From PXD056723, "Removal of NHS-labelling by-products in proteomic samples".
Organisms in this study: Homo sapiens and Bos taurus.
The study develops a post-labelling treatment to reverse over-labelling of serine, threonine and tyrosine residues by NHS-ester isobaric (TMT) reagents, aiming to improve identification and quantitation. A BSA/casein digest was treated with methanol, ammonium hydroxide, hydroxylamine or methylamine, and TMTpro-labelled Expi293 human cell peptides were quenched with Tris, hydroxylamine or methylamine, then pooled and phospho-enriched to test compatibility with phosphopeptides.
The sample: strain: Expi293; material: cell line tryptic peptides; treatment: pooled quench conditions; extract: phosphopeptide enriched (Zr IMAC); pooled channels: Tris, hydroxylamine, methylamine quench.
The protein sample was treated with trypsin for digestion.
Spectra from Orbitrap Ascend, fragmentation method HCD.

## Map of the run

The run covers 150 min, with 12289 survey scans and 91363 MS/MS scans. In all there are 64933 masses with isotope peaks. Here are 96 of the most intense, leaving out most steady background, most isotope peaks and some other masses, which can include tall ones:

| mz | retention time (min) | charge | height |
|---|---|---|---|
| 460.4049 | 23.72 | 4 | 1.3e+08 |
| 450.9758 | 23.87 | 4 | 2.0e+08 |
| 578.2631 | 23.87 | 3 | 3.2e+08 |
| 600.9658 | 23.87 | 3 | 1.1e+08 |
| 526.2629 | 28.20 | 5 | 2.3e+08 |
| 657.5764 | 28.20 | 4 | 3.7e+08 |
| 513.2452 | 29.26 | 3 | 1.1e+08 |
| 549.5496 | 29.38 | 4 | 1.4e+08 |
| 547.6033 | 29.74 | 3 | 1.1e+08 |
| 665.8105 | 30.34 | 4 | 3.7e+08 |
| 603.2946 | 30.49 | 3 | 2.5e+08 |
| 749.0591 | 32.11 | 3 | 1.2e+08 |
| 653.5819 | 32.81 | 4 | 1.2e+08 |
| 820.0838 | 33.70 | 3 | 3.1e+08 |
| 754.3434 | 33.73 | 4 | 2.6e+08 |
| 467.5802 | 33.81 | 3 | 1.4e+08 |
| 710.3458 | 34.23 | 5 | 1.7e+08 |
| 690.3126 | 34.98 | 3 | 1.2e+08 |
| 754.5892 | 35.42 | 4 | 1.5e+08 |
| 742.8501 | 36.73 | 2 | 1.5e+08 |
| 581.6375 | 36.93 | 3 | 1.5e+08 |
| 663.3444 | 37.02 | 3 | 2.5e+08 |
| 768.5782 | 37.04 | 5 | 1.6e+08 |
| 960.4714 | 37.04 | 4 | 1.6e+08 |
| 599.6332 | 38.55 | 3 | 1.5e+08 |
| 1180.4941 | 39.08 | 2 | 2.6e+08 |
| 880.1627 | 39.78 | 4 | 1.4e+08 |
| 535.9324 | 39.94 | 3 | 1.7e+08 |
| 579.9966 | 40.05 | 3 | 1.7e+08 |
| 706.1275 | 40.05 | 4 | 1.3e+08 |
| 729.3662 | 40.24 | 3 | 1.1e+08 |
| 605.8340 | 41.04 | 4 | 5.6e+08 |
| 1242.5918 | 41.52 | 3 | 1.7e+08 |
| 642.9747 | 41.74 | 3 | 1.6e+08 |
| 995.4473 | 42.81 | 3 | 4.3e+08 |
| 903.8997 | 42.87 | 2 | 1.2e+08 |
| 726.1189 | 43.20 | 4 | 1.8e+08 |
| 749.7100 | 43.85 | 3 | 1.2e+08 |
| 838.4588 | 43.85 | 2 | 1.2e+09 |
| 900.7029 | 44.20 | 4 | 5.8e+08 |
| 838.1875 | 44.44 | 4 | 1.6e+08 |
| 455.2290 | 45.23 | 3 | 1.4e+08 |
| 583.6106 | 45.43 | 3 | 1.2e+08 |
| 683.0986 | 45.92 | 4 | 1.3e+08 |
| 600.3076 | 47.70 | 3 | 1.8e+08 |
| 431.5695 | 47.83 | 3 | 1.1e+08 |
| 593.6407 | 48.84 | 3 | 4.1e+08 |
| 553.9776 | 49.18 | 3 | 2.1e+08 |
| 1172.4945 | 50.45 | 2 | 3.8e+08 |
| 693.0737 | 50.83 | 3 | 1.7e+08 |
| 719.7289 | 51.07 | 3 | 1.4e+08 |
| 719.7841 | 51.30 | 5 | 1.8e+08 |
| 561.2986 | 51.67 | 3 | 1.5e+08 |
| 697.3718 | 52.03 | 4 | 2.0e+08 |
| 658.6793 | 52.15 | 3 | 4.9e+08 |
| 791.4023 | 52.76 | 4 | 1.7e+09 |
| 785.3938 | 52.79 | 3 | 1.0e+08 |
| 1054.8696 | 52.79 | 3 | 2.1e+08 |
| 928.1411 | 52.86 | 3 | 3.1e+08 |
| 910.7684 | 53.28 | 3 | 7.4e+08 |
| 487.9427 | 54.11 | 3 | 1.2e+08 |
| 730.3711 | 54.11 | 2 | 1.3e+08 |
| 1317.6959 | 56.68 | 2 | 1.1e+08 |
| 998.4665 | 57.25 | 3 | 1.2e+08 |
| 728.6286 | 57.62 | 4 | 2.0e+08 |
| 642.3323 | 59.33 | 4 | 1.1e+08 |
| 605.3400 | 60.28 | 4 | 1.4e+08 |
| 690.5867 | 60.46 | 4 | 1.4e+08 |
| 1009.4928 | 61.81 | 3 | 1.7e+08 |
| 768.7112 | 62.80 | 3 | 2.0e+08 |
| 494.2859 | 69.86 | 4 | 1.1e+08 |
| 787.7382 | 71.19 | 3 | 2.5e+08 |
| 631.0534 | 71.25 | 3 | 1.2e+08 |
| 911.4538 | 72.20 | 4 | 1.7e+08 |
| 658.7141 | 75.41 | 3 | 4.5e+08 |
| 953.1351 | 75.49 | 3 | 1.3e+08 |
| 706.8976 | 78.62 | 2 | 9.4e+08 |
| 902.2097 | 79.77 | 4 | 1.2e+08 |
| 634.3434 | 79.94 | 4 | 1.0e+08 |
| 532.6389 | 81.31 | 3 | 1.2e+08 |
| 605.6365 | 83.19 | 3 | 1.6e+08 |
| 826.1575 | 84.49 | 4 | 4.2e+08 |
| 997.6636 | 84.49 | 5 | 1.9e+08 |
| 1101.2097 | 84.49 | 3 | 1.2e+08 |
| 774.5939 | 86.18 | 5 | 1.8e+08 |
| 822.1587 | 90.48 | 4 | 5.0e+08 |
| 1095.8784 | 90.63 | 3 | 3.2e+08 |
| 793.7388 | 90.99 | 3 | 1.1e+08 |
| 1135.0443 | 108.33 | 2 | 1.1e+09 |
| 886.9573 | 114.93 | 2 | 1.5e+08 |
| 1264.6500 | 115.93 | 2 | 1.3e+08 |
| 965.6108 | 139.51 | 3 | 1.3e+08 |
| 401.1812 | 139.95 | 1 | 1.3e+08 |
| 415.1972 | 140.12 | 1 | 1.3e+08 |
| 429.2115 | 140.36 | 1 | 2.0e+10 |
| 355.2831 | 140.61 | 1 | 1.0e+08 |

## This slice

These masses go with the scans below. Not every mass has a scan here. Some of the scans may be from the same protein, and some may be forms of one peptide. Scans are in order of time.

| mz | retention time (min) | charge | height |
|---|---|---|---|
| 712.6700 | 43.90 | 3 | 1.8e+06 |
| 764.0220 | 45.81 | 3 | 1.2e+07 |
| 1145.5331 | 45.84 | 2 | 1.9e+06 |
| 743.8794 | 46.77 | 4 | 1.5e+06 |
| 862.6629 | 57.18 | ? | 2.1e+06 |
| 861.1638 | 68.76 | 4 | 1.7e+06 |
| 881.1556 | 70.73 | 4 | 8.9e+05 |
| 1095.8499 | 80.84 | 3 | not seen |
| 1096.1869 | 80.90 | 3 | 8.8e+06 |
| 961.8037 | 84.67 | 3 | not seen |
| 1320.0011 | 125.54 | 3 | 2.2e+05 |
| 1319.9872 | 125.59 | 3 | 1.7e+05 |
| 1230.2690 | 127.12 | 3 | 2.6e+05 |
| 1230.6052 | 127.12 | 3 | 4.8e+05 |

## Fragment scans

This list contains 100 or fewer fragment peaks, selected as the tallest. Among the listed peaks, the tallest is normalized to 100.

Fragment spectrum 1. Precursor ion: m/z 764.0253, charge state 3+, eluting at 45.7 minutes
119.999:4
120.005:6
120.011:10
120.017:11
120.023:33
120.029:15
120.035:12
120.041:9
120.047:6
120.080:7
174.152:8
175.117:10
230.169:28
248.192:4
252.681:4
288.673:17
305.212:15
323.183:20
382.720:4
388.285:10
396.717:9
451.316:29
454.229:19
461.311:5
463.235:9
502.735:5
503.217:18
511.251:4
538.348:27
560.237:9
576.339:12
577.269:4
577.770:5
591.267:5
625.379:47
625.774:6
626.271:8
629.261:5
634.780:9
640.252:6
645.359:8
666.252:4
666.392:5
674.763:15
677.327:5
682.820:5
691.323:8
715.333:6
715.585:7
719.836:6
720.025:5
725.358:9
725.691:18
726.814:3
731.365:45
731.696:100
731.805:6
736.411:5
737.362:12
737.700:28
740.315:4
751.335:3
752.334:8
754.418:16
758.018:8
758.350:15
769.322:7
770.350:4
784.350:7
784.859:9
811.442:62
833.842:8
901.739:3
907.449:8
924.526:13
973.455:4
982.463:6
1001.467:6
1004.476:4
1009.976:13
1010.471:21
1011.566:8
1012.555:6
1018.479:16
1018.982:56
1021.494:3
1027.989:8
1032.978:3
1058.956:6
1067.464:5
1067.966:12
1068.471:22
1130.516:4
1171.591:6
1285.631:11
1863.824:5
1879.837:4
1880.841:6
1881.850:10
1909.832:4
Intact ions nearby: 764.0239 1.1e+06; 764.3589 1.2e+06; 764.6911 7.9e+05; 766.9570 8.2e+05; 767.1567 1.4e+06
Match: [TMTpro]-RDS[Phospho]FDNC[Carbamidomethyl]SLGESSK[TMTpro], probability 99%
Source protein: Telomere-associated protein RIF1 (RIF1, Q5UIP0)
Assignments: p-H3PO4^3 isotope at 731.696 | y5 at 811.442 | y3 at 625.379 | p-H3PO4^3 at 731.365 | y1 at 451.316 | y2 at 538.348 | b3-H3PO4^2 at 323.183 | b5-H3PO4^2 at 454.229 | b5^2 at 503.217 | b2^2 at 288.673 | y4 at 754.418 | p-NH3^3 at 758.350 | tag ion at 305.212 | b8-H2O^2 at 674.763 | y6 at 924.526 | b2 at 576.339 | y9 at 1285.631 | b4-H3PO4^2 at 396.717 | b6^2 at 560.237 | b8-H3PO4^2 at 634.780 | b9-H3PO4^2 at 691.323 | p-H2O^3 at 758.018 | b5-H3PO4 at 907.449 | b3-H3PO4 at 645.359 | y7 at 1011.566 | b11-H3PO4^2 at 784.350 | immonium F at 120.080 | b10-H3PO4^2 at 719.836 | a3 at 715.333 | b9-NH3^2 at 731.805 | y8 at 1171.591 | b7^2 at 640.252 | b1 at 461.311 | b7-H3PO4^2 at 591.267 | y4-H2O at 736.411 | b6-H3PO4^2 at 511.251 | b9^2 at 740.315 | b6-H3PO4 at 1021.494

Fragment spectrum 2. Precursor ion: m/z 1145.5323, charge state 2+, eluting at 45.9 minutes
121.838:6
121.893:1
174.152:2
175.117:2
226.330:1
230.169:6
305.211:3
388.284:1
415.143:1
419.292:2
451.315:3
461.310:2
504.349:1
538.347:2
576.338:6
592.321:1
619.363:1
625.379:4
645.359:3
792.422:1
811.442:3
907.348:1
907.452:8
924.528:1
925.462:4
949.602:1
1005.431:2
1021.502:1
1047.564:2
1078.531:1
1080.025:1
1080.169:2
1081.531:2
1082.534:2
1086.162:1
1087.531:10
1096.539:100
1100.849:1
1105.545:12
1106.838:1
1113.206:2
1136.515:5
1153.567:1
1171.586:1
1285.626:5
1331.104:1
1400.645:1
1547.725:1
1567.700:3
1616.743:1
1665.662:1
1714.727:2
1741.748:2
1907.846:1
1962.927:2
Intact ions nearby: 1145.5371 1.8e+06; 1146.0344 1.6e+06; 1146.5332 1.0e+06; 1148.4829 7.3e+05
Same neutral mass as scan 1, at another charge and at about the same time. Recurring here: that scan's b2, y1, y2, y3, y5, y6, y8 and y9.
Match: [TMTpro]-RDS[Phospho]FDNC[Carbamidomethyl]SLGESSK[TMTpro], probability 99%
Source protein: Telomere-associated protein RIF1 (RIF1, Q5UIP0)
Assignments: p-H3PO4^2 at 1096.539 | b5-H3PO4 at 907.452 | b2 at 576.338 | y9 at 1285.626 | p-H2O^2 at 1136.515 | y3 at 625.379 | y1 at 451.315 | b3-H3PO4 at 645.359 | b11-H3PO4 at 1567.700 | tag ion at 305.211 | y5 at 811.442 | b1 at 461.310 | y2 at 538.347 | y12 at 1714.727 | b13-H3PO4 at 1741.748 | b5 at 1005.431 | y11 at 1547.725 | y12-H3PO4 at 1616.743 | b11 at 1665.662 | y10 at 1400.645 | y8 at 1171.586 | y6 at 924.528 | b4-H3PO4 at 792.422 | b6-H3PO4 at 1021.502 | y8-H2O at 1153.567

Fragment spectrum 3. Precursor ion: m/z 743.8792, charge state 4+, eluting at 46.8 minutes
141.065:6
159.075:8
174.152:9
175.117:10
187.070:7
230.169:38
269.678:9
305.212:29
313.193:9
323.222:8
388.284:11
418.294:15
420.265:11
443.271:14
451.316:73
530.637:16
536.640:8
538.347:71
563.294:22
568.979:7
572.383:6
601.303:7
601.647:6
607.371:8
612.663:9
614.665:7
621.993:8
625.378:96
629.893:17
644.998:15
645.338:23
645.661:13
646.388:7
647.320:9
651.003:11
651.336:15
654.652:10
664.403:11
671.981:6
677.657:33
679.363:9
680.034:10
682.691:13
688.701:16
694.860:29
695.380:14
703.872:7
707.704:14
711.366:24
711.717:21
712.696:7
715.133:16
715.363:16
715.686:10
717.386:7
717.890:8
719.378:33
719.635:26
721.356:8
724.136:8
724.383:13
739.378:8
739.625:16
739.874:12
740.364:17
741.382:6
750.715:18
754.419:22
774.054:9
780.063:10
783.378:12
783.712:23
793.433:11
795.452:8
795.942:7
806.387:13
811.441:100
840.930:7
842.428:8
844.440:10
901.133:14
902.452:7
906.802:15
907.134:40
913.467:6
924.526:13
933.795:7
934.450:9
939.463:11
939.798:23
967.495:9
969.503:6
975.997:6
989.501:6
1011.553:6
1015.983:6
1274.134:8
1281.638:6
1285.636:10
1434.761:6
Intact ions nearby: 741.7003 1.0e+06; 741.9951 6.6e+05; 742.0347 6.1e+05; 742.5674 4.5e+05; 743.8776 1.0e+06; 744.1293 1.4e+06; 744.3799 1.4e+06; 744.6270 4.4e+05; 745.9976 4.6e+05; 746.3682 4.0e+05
Against scan 1, this peptide measures about 682.43 Da heavier. Shared peaks include that scan's y1, y2, y3, y4, y5, y6, y7 and y9. Shifted by that mass, divided by the ion's charge: that scan's b2^2 to 629.893 (b5^2 here), b5^2 to 844.440 (b8^2 here).
Match: [TMTpro]-LHK[TMTpro]RDS[Phospho]FDNC[Carbamidomethyl]SLGESSK[TMTpro], probability 99%
Source protein: Telomere-associated protein RIF1 (RIF1, Q5UIP0)
Assignments: y5 at 811.441 | y3 at 625.378 | y1 at 451.316 | y2 at 538.347 | p-H3PO4^4 at 719.378 | tag ion at 305.212 | p-H3PO4^4 isotope at 719.635 | b14^3 isotope at 783.712 | y4 at 754.419 | b8^3 at 563.294 | b13^3 at 740.364 | b5^2 at 629.893 | p-NH3^4 at 739.625 | b1 at 418.294 | y6 at 924.526 | b14^3 at 783.378 | p-NH3^4 isotope at 739.874 | b5^3 at 420.265 | b6-H3PO4^2 at 664.403 | y5-H2O at 793.433 | b10^3 at 654.652 | b8^2 at 844.440 | y9 at 1285.636 | y2^2 at 269.678 | y3^2 at 313.193 | internal GE-CO at 159.075 | p-H2O^4 at 739.378 | b8-H3PO4^2 at 795.452 | b12^3 at 721.356 | y3-H2O at 607.371 | b9^3 at 601.303 | internal GE at 187.070 | b4^2 at 572.383 | b11-H3PO4^2 at 975.997 | b11-H2O^2 at 1015.983 | y7 at 1011.553

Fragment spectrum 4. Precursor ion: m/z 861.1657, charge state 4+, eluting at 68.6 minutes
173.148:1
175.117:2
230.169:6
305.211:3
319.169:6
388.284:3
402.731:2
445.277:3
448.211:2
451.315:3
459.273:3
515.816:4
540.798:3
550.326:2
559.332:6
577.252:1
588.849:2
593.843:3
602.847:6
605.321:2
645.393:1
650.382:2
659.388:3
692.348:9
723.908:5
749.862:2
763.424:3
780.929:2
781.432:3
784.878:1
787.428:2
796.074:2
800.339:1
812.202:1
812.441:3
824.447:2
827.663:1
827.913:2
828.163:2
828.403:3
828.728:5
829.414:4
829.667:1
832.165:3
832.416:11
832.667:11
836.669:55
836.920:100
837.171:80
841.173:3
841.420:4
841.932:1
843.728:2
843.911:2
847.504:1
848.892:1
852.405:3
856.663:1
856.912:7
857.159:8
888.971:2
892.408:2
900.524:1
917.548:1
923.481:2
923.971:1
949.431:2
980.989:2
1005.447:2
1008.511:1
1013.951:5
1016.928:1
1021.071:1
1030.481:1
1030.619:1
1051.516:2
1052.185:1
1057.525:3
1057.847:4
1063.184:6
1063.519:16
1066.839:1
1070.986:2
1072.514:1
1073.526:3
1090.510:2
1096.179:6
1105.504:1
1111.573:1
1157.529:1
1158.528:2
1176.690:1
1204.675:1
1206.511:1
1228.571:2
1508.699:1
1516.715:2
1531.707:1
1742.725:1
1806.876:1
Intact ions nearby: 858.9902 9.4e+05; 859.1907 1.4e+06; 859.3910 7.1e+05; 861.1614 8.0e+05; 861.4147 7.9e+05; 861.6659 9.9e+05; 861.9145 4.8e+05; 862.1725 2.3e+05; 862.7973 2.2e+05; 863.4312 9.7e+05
Match: [TMTpro]-RASQGLLSSIENSES[Phospho]DSSEAK[TMTpro]EEGSR, probability 98%
Source protein: Telomere-associated protein RIF1 (RIF1, Q5UIP0)
Assignments: p-H3PO4^4 isotope at 836.920 | p-H3PO4^4 2nd isotope at 837.171 | p-H3PO4^4 at 836.669 | y10^2 at 692.348 | p-NH3^4 isotope at 857.159 | p-NH3^4 at 856.912 | b9^2 at 602.847 | y3 at 319.169 | b8^2 at 559.332 | y16-H3PO4^2 at 1013.951 | b11^2 at 723.908 | b7^2 at 515.816 | b9-H2O^2 at 593.843 | tag ion at 305.211 | b10^2 at 659.388 | b12^2 isotope at 781.432 | y7^2 at 540.798 | b6^2 at 459.273 | y4 at 448.211 | b12^2 at 780.929 | b5-NH3 at 787.428 | y15-H3PO4^2 at 949.431 | b5^2 at 402.731 | y14-H3PO4^2 at 892.408 | b10-H2O^2 at 650.382 | y1 at 175.117 | b15-H3PO4^2 at 923.481 | y11^2 at 749.862 | b13^2 at 824.447 | b16-H3PO4^2 at 980.989 | b8-H2O^2 at 550.326 | b14^2 at 888.971 | y8^2 at 605.321 | a9 at 1176.690 | b7 at 1030.619 | b6 at 917.548 | y19-H3PO4^2 at 1157.529 | p-H2O^4 at 856.663 | b9 at 1204.675 | y13-H3PO4^2 at 848.892 | y5 at 577.252 | y19^2 at 1206.511

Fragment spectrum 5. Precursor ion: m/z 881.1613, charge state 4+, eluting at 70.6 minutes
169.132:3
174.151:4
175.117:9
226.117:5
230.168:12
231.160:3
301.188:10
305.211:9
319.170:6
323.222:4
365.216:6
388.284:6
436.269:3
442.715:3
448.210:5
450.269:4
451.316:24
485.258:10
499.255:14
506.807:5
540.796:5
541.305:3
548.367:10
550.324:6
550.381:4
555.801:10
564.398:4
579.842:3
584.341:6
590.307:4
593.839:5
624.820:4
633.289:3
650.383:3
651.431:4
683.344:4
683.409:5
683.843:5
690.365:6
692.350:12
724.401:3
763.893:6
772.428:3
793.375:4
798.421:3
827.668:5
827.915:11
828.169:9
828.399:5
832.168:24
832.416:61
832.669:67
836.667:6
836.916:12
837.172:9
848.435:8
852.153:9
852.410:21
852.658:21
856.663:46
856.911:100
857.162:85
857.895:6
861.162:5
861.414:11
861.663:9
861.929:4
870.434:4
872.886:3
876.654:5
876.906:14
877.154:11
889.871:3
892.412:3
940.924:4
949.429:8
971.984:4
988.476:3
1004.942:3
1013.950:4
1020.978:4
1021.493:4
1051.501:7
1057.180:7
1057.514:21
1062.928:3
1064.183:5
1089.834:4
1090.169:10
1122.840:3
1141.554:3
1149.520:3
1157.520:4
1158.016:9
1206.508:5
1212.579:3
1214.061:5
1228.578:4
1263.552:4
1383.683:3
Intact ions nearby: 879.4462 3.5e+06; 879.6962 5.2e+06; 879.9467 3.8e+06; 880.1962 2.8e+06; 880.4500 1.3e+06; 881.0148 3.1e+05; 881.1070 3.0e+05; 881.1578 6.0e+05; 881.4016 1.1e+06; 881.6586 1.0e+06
Against scan 4, the neutral mass is about 79.98 Da heavier. Recurring here: scan 4's y1, y3, y4, y7^2, y10^2 and y19^2. Shifted by that mass, divided by the ion's charge: that scan's b5^2 to 442.715, b6^2 to 499.255, b7^2 to 555.801, b11^2 to 763.893.
Match: [TMTpro]-RAS[Phospho]QGLLSSIENS[Phospho]ESDSSEAK[TMTpro]EEGSR, probability 95%
Source protein: Telomere-associated protein RIF1 (RIF1, Q5UIP0)
Assignments: p-H3PO4^4 isotope at 856.911 | p-H3PO4^4 2nd isotope at 857.162 | p-H3PO4^4 at 856.663 | b6^2 at 499.255 | p-NH3^4 at 876.906 | y10^2 at 692.350 | p-NH3^4 isotope at 877.154 | b7^2 at 555.801 | b3-H3PO4^2 at 301.188 | tag ion at 305.211 | y1 at 175.117 | y19-H3PO4^2 isotope at 1158.016 | y15-H3PO4^2 at 949.429 | b11^2 at 763.893 | y13^2 at 857.895 | b8-H3PO4^2 at 550.324 | b10-H2O^2 at 690.365 | b4-H3PO4^2 at 365.216 | y3 at 319.170 | y19^2 at 1206.508 | y7^2 at 540.796 | y20-H3PO4^2 at 1214.061 | y4 at 448.210 | b7-H3PO4^2 at 506.807 | p-H2O^4 at 876.654 | b9-H3PO4^2 at 593.839 | y10-NH3^2 at 683.843 | y12^2 at 793.375 | b6-H3PO4^2 at 450.269 | y16-H3PO4^2 at 1013.950 | y19-H3PO4^2 at 1157.520 | b16-H3PO4^2 at 1020.978 | y10-H2O^2 at 683.344 | b8-H2O^2 at 590.307 | y14-H3PO4^2 at 892.412 | b10-H3PO4^2 at 650.383 | b5^2 at 442.715 | y10 at 1383.683 | b1^2 at 231.160 | y16^2 at 1062.928

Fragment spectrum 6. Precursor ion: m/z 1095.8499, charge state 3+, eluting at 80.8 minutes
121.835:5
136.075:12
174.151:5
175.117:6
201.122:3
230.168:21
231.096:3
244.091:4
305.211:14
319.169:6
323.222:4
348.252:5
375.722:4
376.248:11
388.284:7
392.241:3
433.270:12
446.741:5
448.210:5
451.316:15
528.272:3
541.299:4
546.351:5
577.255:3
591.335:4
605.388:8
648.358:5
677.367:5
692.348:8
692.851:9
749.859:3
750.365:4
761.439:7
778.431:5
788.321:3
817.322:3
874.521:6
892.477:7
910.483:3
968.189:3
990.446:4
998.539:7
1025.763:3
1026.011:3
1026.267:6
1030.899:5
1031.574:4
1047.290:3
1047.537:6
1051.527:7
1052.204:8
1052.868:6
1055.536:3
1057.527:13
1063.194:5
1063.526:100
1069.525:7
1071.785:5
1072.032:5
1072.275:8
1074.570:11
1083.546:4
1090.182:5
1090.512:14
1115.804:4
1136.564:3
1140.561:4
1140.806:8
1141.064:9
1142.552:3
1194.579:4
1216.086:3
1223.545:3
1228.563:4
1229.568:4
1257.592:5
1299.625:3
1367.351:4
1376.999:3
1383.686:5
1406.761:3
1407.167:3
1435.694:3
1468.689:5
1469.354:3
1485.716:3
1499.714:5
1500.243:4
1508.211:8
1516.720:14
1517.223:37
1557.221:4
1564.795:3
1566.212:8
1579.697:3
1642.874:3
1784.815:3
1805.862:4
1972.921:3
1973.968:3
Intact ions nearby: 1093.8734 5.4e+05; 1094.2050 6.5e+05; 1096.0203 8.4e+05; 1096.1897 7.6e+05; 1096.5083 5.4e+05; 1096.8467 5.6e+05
Match: [TMTpro]-ASQGLLS[Phospho]SIENSESDSSEAK[TMTpro]EEGSR, probability 30%; [TMTpro]-ASQGLLSS[Phospho]IENSESDSSEAK[TMTpro]EEGSR, probability 30%; [TMTpro]-ASQGLLSSIENSES[Phospho]DSSEAK[TMTpro]EEGSR, probability 15%; [TMTpro]-ASQGLLSSIENS[Phospho]ESDSSEAK[TMTpro]EEGSR, probability 10%
Source protein: Telomere-associated protein RIF1 (RIF1, Q5UIP0)
Assignments for the first candidate: tag ion at 305.211 | b1 at 376.248 | y10^2 isotope at 692.851 | y10^2 at 692.348 | b5 at 761.439 | y3 at 319.169 | b6 at 874.521 | y1 at 175.117 | b4 at 648.358 | y4 at 448.210 | a1 at 348.252 | p-H3PO4^3 at 1063.194 | y10 at 1383.686 | y11^2 isotope at 750.365 | b3 at 591.335 | y5 at 577.255 | y11^2 at 749.859

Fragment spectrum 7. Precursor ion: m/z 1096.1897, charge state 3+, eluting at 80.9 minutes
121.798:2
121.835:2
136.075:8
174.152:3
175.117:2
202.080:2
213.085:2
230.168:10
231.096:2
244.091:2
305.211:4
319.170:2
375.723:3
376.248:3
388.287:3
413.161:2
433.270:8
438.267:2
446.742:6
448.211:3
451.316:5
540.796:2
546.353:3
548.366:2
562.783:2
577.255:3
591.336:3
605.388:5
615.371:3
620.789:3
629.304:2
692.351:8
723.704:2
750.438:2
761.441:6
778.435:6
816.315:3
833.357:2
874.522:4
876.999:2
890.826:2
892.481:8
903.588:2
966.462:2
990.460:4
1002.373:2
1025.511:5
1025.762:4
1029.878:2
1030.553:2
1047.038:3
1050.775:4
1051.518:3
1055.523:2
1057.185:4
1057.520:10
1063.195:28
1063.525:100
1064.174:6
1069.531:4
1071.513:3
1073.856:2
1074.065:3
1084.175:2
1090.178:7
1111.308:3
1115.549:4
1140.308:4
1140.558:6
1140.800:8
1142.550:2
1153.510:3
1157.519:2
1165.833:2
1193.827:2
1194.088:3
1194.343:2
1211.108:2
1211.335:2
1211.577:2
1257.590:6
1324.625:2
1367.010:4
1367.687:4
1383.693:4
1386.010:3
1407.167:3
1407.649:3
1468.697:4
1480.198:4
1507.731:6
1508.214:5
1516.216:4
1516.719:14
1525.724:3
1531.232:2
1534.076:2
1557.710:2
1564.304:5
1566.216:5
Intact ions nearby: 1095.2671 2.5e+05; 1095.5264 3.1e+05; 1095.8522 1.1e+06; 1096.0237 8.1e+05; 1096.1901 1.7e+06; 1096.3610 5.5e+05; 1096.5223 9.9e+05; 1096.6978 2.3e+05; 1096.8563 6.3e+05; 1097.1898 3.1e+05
Match: [TMTpro]-ASQGLLSSIENSES[Phospho]DSSEAK[TMTpro]EEGSR at M+1, probability 40%; [TMTpro]-ASQGLLSS[Phospho]IENSESDSSEAK[TMTpro]EEGSR at M+1, probability 20%; [TMTpro]-ASQGLLS[Phospho]SIENSESDSSEAK[TMTpro]EEGSR at M+1, probability 20%; [TMTpro]-ASQGLLSSIENS[Phospho]ESDSSEAK[TMTpro]EEGSR at M+1, probability 10%
Source protein: Telomere-associated protein RIF1 (RIF1, Q5UIP0)
Assignments for the first candidate: p-H3PO4^3 isotope at 1063.525 | p-H3PO4^3 at 1063.195 | y10^2 at 692.351 | p-NH3^3 at 1090.178 | b5 at 761.441 | tag ion at 305.211 | b6 at 874.522 | y10 at 1383.693 | b1 at 376.248 | y5 at 577.255 | b3 at 591.336 | y4 at 448.211 | y1 at 175.117 | y7^2 at 540.796 | y3 at 319.170 | y12^2 at 833.357 | y19-H3PO4^2 at 1157.519

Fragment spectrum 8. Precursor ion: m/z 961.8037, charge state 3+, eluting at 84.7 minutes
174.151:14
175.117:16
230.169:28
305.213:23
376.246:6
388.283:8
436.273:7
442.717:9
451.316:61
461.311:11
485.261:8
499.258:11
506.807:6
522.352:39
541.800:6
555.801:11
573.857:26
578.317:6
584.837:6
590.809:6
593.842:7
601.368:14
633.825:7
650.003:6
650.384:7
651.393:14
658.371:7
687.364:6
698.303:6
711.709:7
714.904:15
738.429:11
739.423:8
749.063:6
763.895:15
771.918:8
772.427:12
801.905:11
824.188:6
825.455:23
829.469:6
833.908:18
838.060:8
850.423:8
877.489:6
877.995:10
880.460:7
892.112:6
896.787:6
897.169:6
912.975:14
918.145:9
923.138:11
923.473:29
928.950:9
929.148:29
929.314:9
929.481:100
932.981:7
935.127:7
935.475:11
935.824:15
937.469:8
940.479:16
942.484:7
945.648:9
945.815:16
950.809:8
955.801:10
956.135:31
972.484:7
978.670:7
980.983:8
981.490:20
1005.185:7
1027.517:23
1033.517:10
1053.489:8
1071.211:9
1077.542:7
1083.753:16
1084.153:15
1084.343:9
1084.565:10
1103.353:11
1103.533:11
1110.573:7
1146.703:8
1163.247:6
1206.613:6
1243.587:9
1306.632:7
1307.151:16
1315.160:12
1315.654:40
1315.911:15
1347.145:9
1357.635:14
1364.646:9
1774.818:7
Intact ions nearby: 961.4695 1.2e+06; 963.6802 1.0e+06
Relative to scan 5, the neutral mass is about 638.23 Da lighter. Shared peaks include scan 5's b5^2, b6^2, b7^2 and b11^2.
Match: [TMTpro]-RAS[Phospho]QGLLSSIENSESDSSEAK[TMTpro], probability 99%
Source protein: Telomere-associated protein RIF1 (RIF1, Q5UIP0)
Assignments: y1 at 451.316 | y2 at 522.352 | p-NH3^3 at 956.135 | y6-NH3 at 923.473 | p-H3PO4^3 at 929.148 | tag ion at 305.213 | y5 at 825.455 | y7 at 1027.517 | y6 at 940.479 | b11^2 at 763.895 | b11-H3PO4^2 at 714.904 | y3 at 651.393 | b3-H3PO4 at 601.368 | y10 at 1357.635 | y4 at 738.429 | b7^2 at 555.801 | b1 at 461.311 | b6^2 at 499.258 | p-H2O^3 at 955.801 | y9 at 1243.587 | b14^2 at 928.950 | b5^2 at 442.717 | b12-H3PO4^2 at 771.918 | b16-H3PO4^2 at 980.983 | b9-H2O^2 at 633.825 | b15^2 at 972.484 | b7 at 1110.573 | b9-H3PO4^2 at 593.842 | b10-H3PO4^2 at 650.384 | b8-NH3^2 at 590.809 | b7-H3PO4^2 at 506.807

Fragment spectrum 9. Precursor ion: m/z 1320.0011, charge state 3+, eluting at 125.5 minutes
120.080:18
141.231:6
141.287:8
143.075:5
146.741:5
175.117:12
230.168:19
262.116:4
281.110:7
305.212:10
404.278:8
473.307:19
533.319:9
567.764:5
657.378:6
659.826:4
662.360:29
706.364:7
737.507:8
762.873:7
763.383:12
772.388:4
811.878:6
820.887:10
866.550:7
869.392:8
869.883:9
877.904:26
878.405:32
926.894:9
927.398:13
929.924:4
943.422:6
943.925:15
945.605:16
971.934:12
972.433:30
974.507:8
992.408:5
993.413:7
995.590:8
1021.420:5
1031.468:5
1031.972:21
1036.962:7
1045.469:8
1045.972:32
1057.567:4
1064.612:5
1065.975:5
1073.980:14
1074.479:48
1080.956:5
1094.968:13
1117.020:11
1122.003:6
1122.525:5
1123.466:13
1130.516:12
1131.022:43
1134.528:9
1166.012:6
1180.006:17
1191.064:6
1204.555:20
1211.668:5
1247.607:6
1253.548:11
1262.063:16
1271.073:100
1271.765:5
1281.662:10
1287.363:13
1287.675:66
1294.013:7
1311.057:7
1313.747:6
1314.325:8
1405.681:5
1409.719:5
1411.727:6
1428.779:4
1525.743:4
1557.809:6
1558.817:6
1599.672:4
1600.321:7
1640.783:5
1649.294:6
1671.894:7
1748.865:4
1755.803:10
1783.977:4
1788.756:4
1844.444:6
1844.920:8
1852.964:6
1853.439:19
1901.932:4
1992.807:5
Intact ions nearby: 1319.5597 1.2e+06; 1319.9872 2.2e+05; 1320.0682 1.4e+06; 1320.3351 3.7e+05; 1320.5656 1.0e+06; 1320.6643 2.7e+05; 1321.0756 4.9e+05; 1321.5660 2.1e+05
Match: [TMTpro]-VEEPSQC[Carbamidomethyl]LASGTAISELIIEDNNAS[Phospho]PQK[TMTpro]LR, probability 90%
Source protein: Telomere-associated protein RIF1 (RIF1, Q5UIP0)
Assignments: b3 at 662.360 | y5^2 at 473.307 | y5 at 945.605 | y1 at 175.117 | tag ion at 305.212 | b2 at 533.319 | b7 at 1134.528 | b6 at 974.507 | p-NH3^3 at 1314.325 | b1 at 404.278 | y9^2 at 706.364 | y11-H3PO4 isotope at 1558.817 | b8 at 1247.607 | y9-H3PO4 at 1313.747 | y9-H3PO4^2 at 657.378 | y11-H3PO4 at 1557.809 | y9 at 1411.727 | b10 at 1405.681 | y13-H3PO4 at 1783.977 | y10-H3PO4 at 1428.779

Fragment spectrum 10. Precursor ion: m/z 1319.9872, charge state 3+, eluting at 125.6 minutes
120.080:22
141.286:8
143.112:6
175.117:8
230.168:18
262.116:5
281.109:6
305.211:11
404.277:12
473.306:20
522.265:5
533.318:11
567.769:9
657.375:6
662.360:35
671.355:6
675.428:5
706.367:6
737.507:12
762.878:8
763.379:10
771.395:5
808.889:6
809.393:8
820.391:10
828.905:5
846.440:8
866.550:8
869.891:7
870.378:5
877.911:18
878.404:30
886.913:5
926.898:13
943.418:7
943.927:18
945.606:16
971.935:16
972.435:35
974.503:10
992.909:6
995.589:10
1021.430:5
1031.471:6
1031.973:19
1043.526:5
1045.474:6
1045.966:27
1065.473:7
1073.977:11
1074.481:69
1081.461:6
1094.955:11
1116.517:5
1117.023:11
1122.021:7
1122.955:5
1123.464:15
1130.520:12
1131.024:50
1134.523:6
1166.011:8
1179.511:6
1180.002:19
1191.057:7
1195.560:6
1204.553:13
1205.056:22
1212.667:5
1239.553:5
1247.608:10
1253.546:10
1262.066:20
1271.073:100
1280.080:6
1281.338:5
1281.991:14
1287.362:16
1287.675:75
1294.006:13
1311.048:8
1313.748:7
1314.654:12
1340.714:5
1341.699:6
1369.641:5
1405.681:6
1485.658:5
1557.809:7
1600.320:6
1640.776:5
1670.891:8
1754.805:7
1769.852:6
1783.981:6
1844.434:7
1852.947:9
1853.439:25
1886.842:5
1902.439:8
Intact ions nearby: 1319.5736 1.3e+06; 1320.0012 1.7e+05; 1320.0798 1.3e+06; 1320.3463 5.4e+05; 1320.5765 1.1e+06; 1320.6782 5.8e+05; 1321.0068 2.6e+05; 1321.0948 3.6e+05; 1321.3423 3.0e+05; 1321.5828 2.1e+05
The same precursor as scan 9 and at about the same time. Shared peaks include that scan's b6, b7, b8, b10, y1, y5, y5^2 and y9^2.
Match: [TMTpro]-VEEPSQC[Carbamidomethyl]LASGTAISELIIEDNNAS[Phospho]PQK[TMTpro]LR, probability 99%
Source protein: Telomere-associated protein RIF1 (RIF1, Q5UIP0)
Assignments: b3 at 662.360 | y5^2 at 473.306 | y5 at 945.606 | b1 at 404.277 | tag ion at 305.211 | b2 at 533.318 | b6 at 974.503 | b8 at 1247.608 | y12-H3PO4 at 1670.891 | b5 at 846.440 | y1 at 175.117 | y11-H3PO4 at 1557.809 | y9-H3PO4 at 1313.748 | y9-H3PO4^2 at 657.375 | b7 at 1134.523 | y9^2 at 706.367 | b10 at 1405.681 | y13-H3PO4 at 1783.981 | b7-H2O at 1116.517

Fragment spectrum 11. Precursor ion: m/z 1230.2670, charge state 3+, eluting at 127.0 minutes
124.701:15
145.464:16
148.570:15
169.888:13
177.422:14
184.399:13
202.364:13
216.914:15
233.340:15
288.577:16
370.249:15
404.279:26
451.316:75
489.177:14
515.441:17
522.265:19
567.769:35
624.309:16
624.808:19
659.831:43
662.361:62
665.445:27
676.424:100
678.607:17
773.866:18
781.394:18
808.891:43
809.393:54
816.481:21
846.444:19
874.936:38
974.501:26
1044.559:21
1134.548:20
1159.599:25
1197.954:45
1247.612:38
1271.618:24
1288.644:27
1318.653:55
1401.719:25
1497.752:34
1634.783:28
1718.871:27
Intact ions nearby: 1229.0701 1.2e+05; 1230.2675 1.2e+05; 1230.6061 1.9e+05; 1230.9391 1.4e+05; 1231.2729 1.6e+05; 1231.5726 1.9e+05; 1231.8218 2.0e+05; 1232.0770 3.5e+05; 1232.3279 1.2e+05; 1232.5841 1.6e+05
Against scan 10, this peptide measures about 269.16 Da lighter. The peaks in common include that scan's b1, b3, b5, b6 and b8.
Match: [TMTpro]-VEEPSQC[Carbamidomethyl]LASGTAISELIIEDNNAS[Phospho]PQK[TMTpro], probability 99%
Source protein: Telomere-associated protein RIF1 (RIF1, Q5UIP0)
Assignments: y3 at 676.424 | y1 at 451.316 | b3 at 662.361 | b9 at 1318.653 | b8 at 1247.612 | b13 at 1634.783 | b6 at 974.501 | b1 at 404.279 | y8-H3PO4 at 1159.599 | y10-H3PO4 at 1401.719 | y5-H3PO4 at 816.481 | y7-H3PO4 at 1044.559 | b5 at 846.444

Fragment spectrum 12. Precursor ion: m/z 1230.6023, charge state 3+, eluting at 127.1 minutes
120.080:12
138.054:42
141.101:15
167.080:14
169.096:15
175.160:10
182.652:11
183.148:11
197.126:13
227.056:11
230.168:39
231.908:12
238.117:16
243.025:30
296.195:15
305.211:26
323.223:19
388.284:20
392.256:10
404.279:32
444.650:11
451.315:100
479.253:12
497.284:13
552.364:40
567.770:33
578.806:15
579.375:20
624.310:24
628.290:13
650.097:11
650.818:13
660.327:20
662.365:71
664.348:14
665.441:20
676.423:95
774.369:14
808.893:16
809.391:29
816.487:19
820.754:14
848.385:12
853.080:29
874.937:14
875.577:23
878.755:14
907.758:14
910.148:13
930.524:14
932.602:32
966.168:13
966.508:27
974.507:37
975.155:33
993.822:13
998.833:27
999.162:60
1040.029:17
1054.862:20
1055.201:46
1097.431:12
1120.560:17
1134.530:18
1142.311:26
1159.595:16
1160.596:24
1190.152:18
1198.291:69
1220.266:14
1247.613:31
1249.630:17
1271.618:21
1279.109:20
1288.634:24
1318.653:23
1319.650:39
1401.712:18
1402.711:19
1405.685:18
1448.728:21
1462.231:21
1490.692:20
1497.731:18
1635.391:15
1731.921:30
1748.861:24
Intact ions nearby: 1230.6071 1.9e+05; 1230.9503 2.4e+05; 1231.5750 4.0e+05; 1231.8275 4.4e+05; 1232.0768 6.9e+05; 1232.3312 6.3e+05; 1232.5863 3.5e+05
Match: [TMTpro]-VEEPSQC[Carbamidomethyl]LASGTAISELIIEDNNAS[Phospho]PQK[TMTpro] at M+1, probability 99%
Source protein: Telomere-associated protein RIF1 (RIF1, Q5UIP0)
Assignments: y1 at 451.315 | y3 at 676.423 | b3 at 662.365 | b9 isotope at 1319.650 | b6 at 974.507 | b1 at 404.279 | b8 at 1247.613 | tag ion at 305.211 | y8-H3PO4 isotope at 1160.596 | y9-H3PO4 at 1288.634 | b9 at 1318.653 | y2 at 579.375 | y10-H3PO4 isotope at 1402.711 | y5-H3PO4 at 816.487 | b7 at 1134.530 | y10-H3PO4 at 1401.712 | b10 at 1405.685 | y8-H3PO4 at 1159.595 | y6-H3PO4 at 930.524

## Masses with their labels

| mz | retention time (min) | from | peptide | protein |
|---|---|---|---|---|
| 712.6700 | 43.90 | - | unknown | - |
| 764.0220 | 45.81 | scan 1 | [TMTpro]-RDS[Phospho]FDNC[Carbamidomethyl]SLGESSK[TMTpro] | RIF1 |
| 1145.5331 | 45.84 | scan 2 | [TMTpro]-RDS[Phospho]FDNC[Carbamidomethyl]SLGESSK[TMTpro] | RIF1 |
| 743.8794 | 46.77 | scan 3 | [TMTpro]-LHK[TMTpro]RDS[Phospho]FDNC[Carbamidomethyl]SLGESSK[TMTpro] | RIF1 |
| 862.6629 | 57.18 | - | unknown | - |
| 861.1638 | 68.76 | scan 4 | [TMTpro]-RASQGLLSSIENSES[Phospho]DSSEAK[TMTpro]EEGSR | RIF1 |
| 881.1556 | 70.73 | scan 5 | [TMTpro]-RAS[Phospho]QGLLSSIENS[Phospho]ESDSSEAK[TMTpro]EEGSR | RIF1 |
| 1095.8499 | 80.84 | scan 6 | [TMTpro]-ASQGLLS[Phospho]SIENSESDSSEAK[TMTpro]EEGSR (site uncertain) | RIF1 |
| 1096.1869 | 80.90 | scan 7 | [TMTpro]-ASQGLLSSIENSES[Phospho]DSSEAK[TMTpro]EEGSR at M+1 (site uncertain) | RIF1 |
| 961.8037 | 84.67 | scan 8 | [TMTpro]-RAS[Phospho]QGLLSSIENSESDSSEAK[TMTpro] | RIF1 |
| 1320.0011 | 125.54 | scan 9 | [TMTpro]-VEEPSQC[Carbamidomethyl]LASGTAISELIIEDNNAS[Phospho]PQK[TMTpro]LR | RIF1 |
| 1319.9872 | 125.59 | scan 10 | [TMTpro]-VEEPSQC[Carbamidomethyl]LASGTAISELIIEDNNAS[Phospho]PQK[TMTpro]LR | RIF1 |
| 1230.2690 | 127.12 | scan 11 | [TMTpro]-VEEPSQC[Carbamidomethyl]LASGTAISELIIEDNNAS[Phospho]PQK[TMTpro] | RIF1 |
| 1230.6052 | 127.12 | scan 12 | [TMTpro]-VEEPSQC[Carbamidomethyl]LASGTAISELIIEDNNAS[Phospho]PQK[TMTpro] at M+1 | RIF1 |

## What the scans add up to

- Scans 1, 2, 3, 4, 5, 6, 7, 8, 9, 10, 11 and 12: 7 peptides of Telomere-associated protein RIF1 (RIF1, Q5UIP0). These scans cover residues 1540-1565, 1683-1699 and 2120-2149 of its 2472 residues.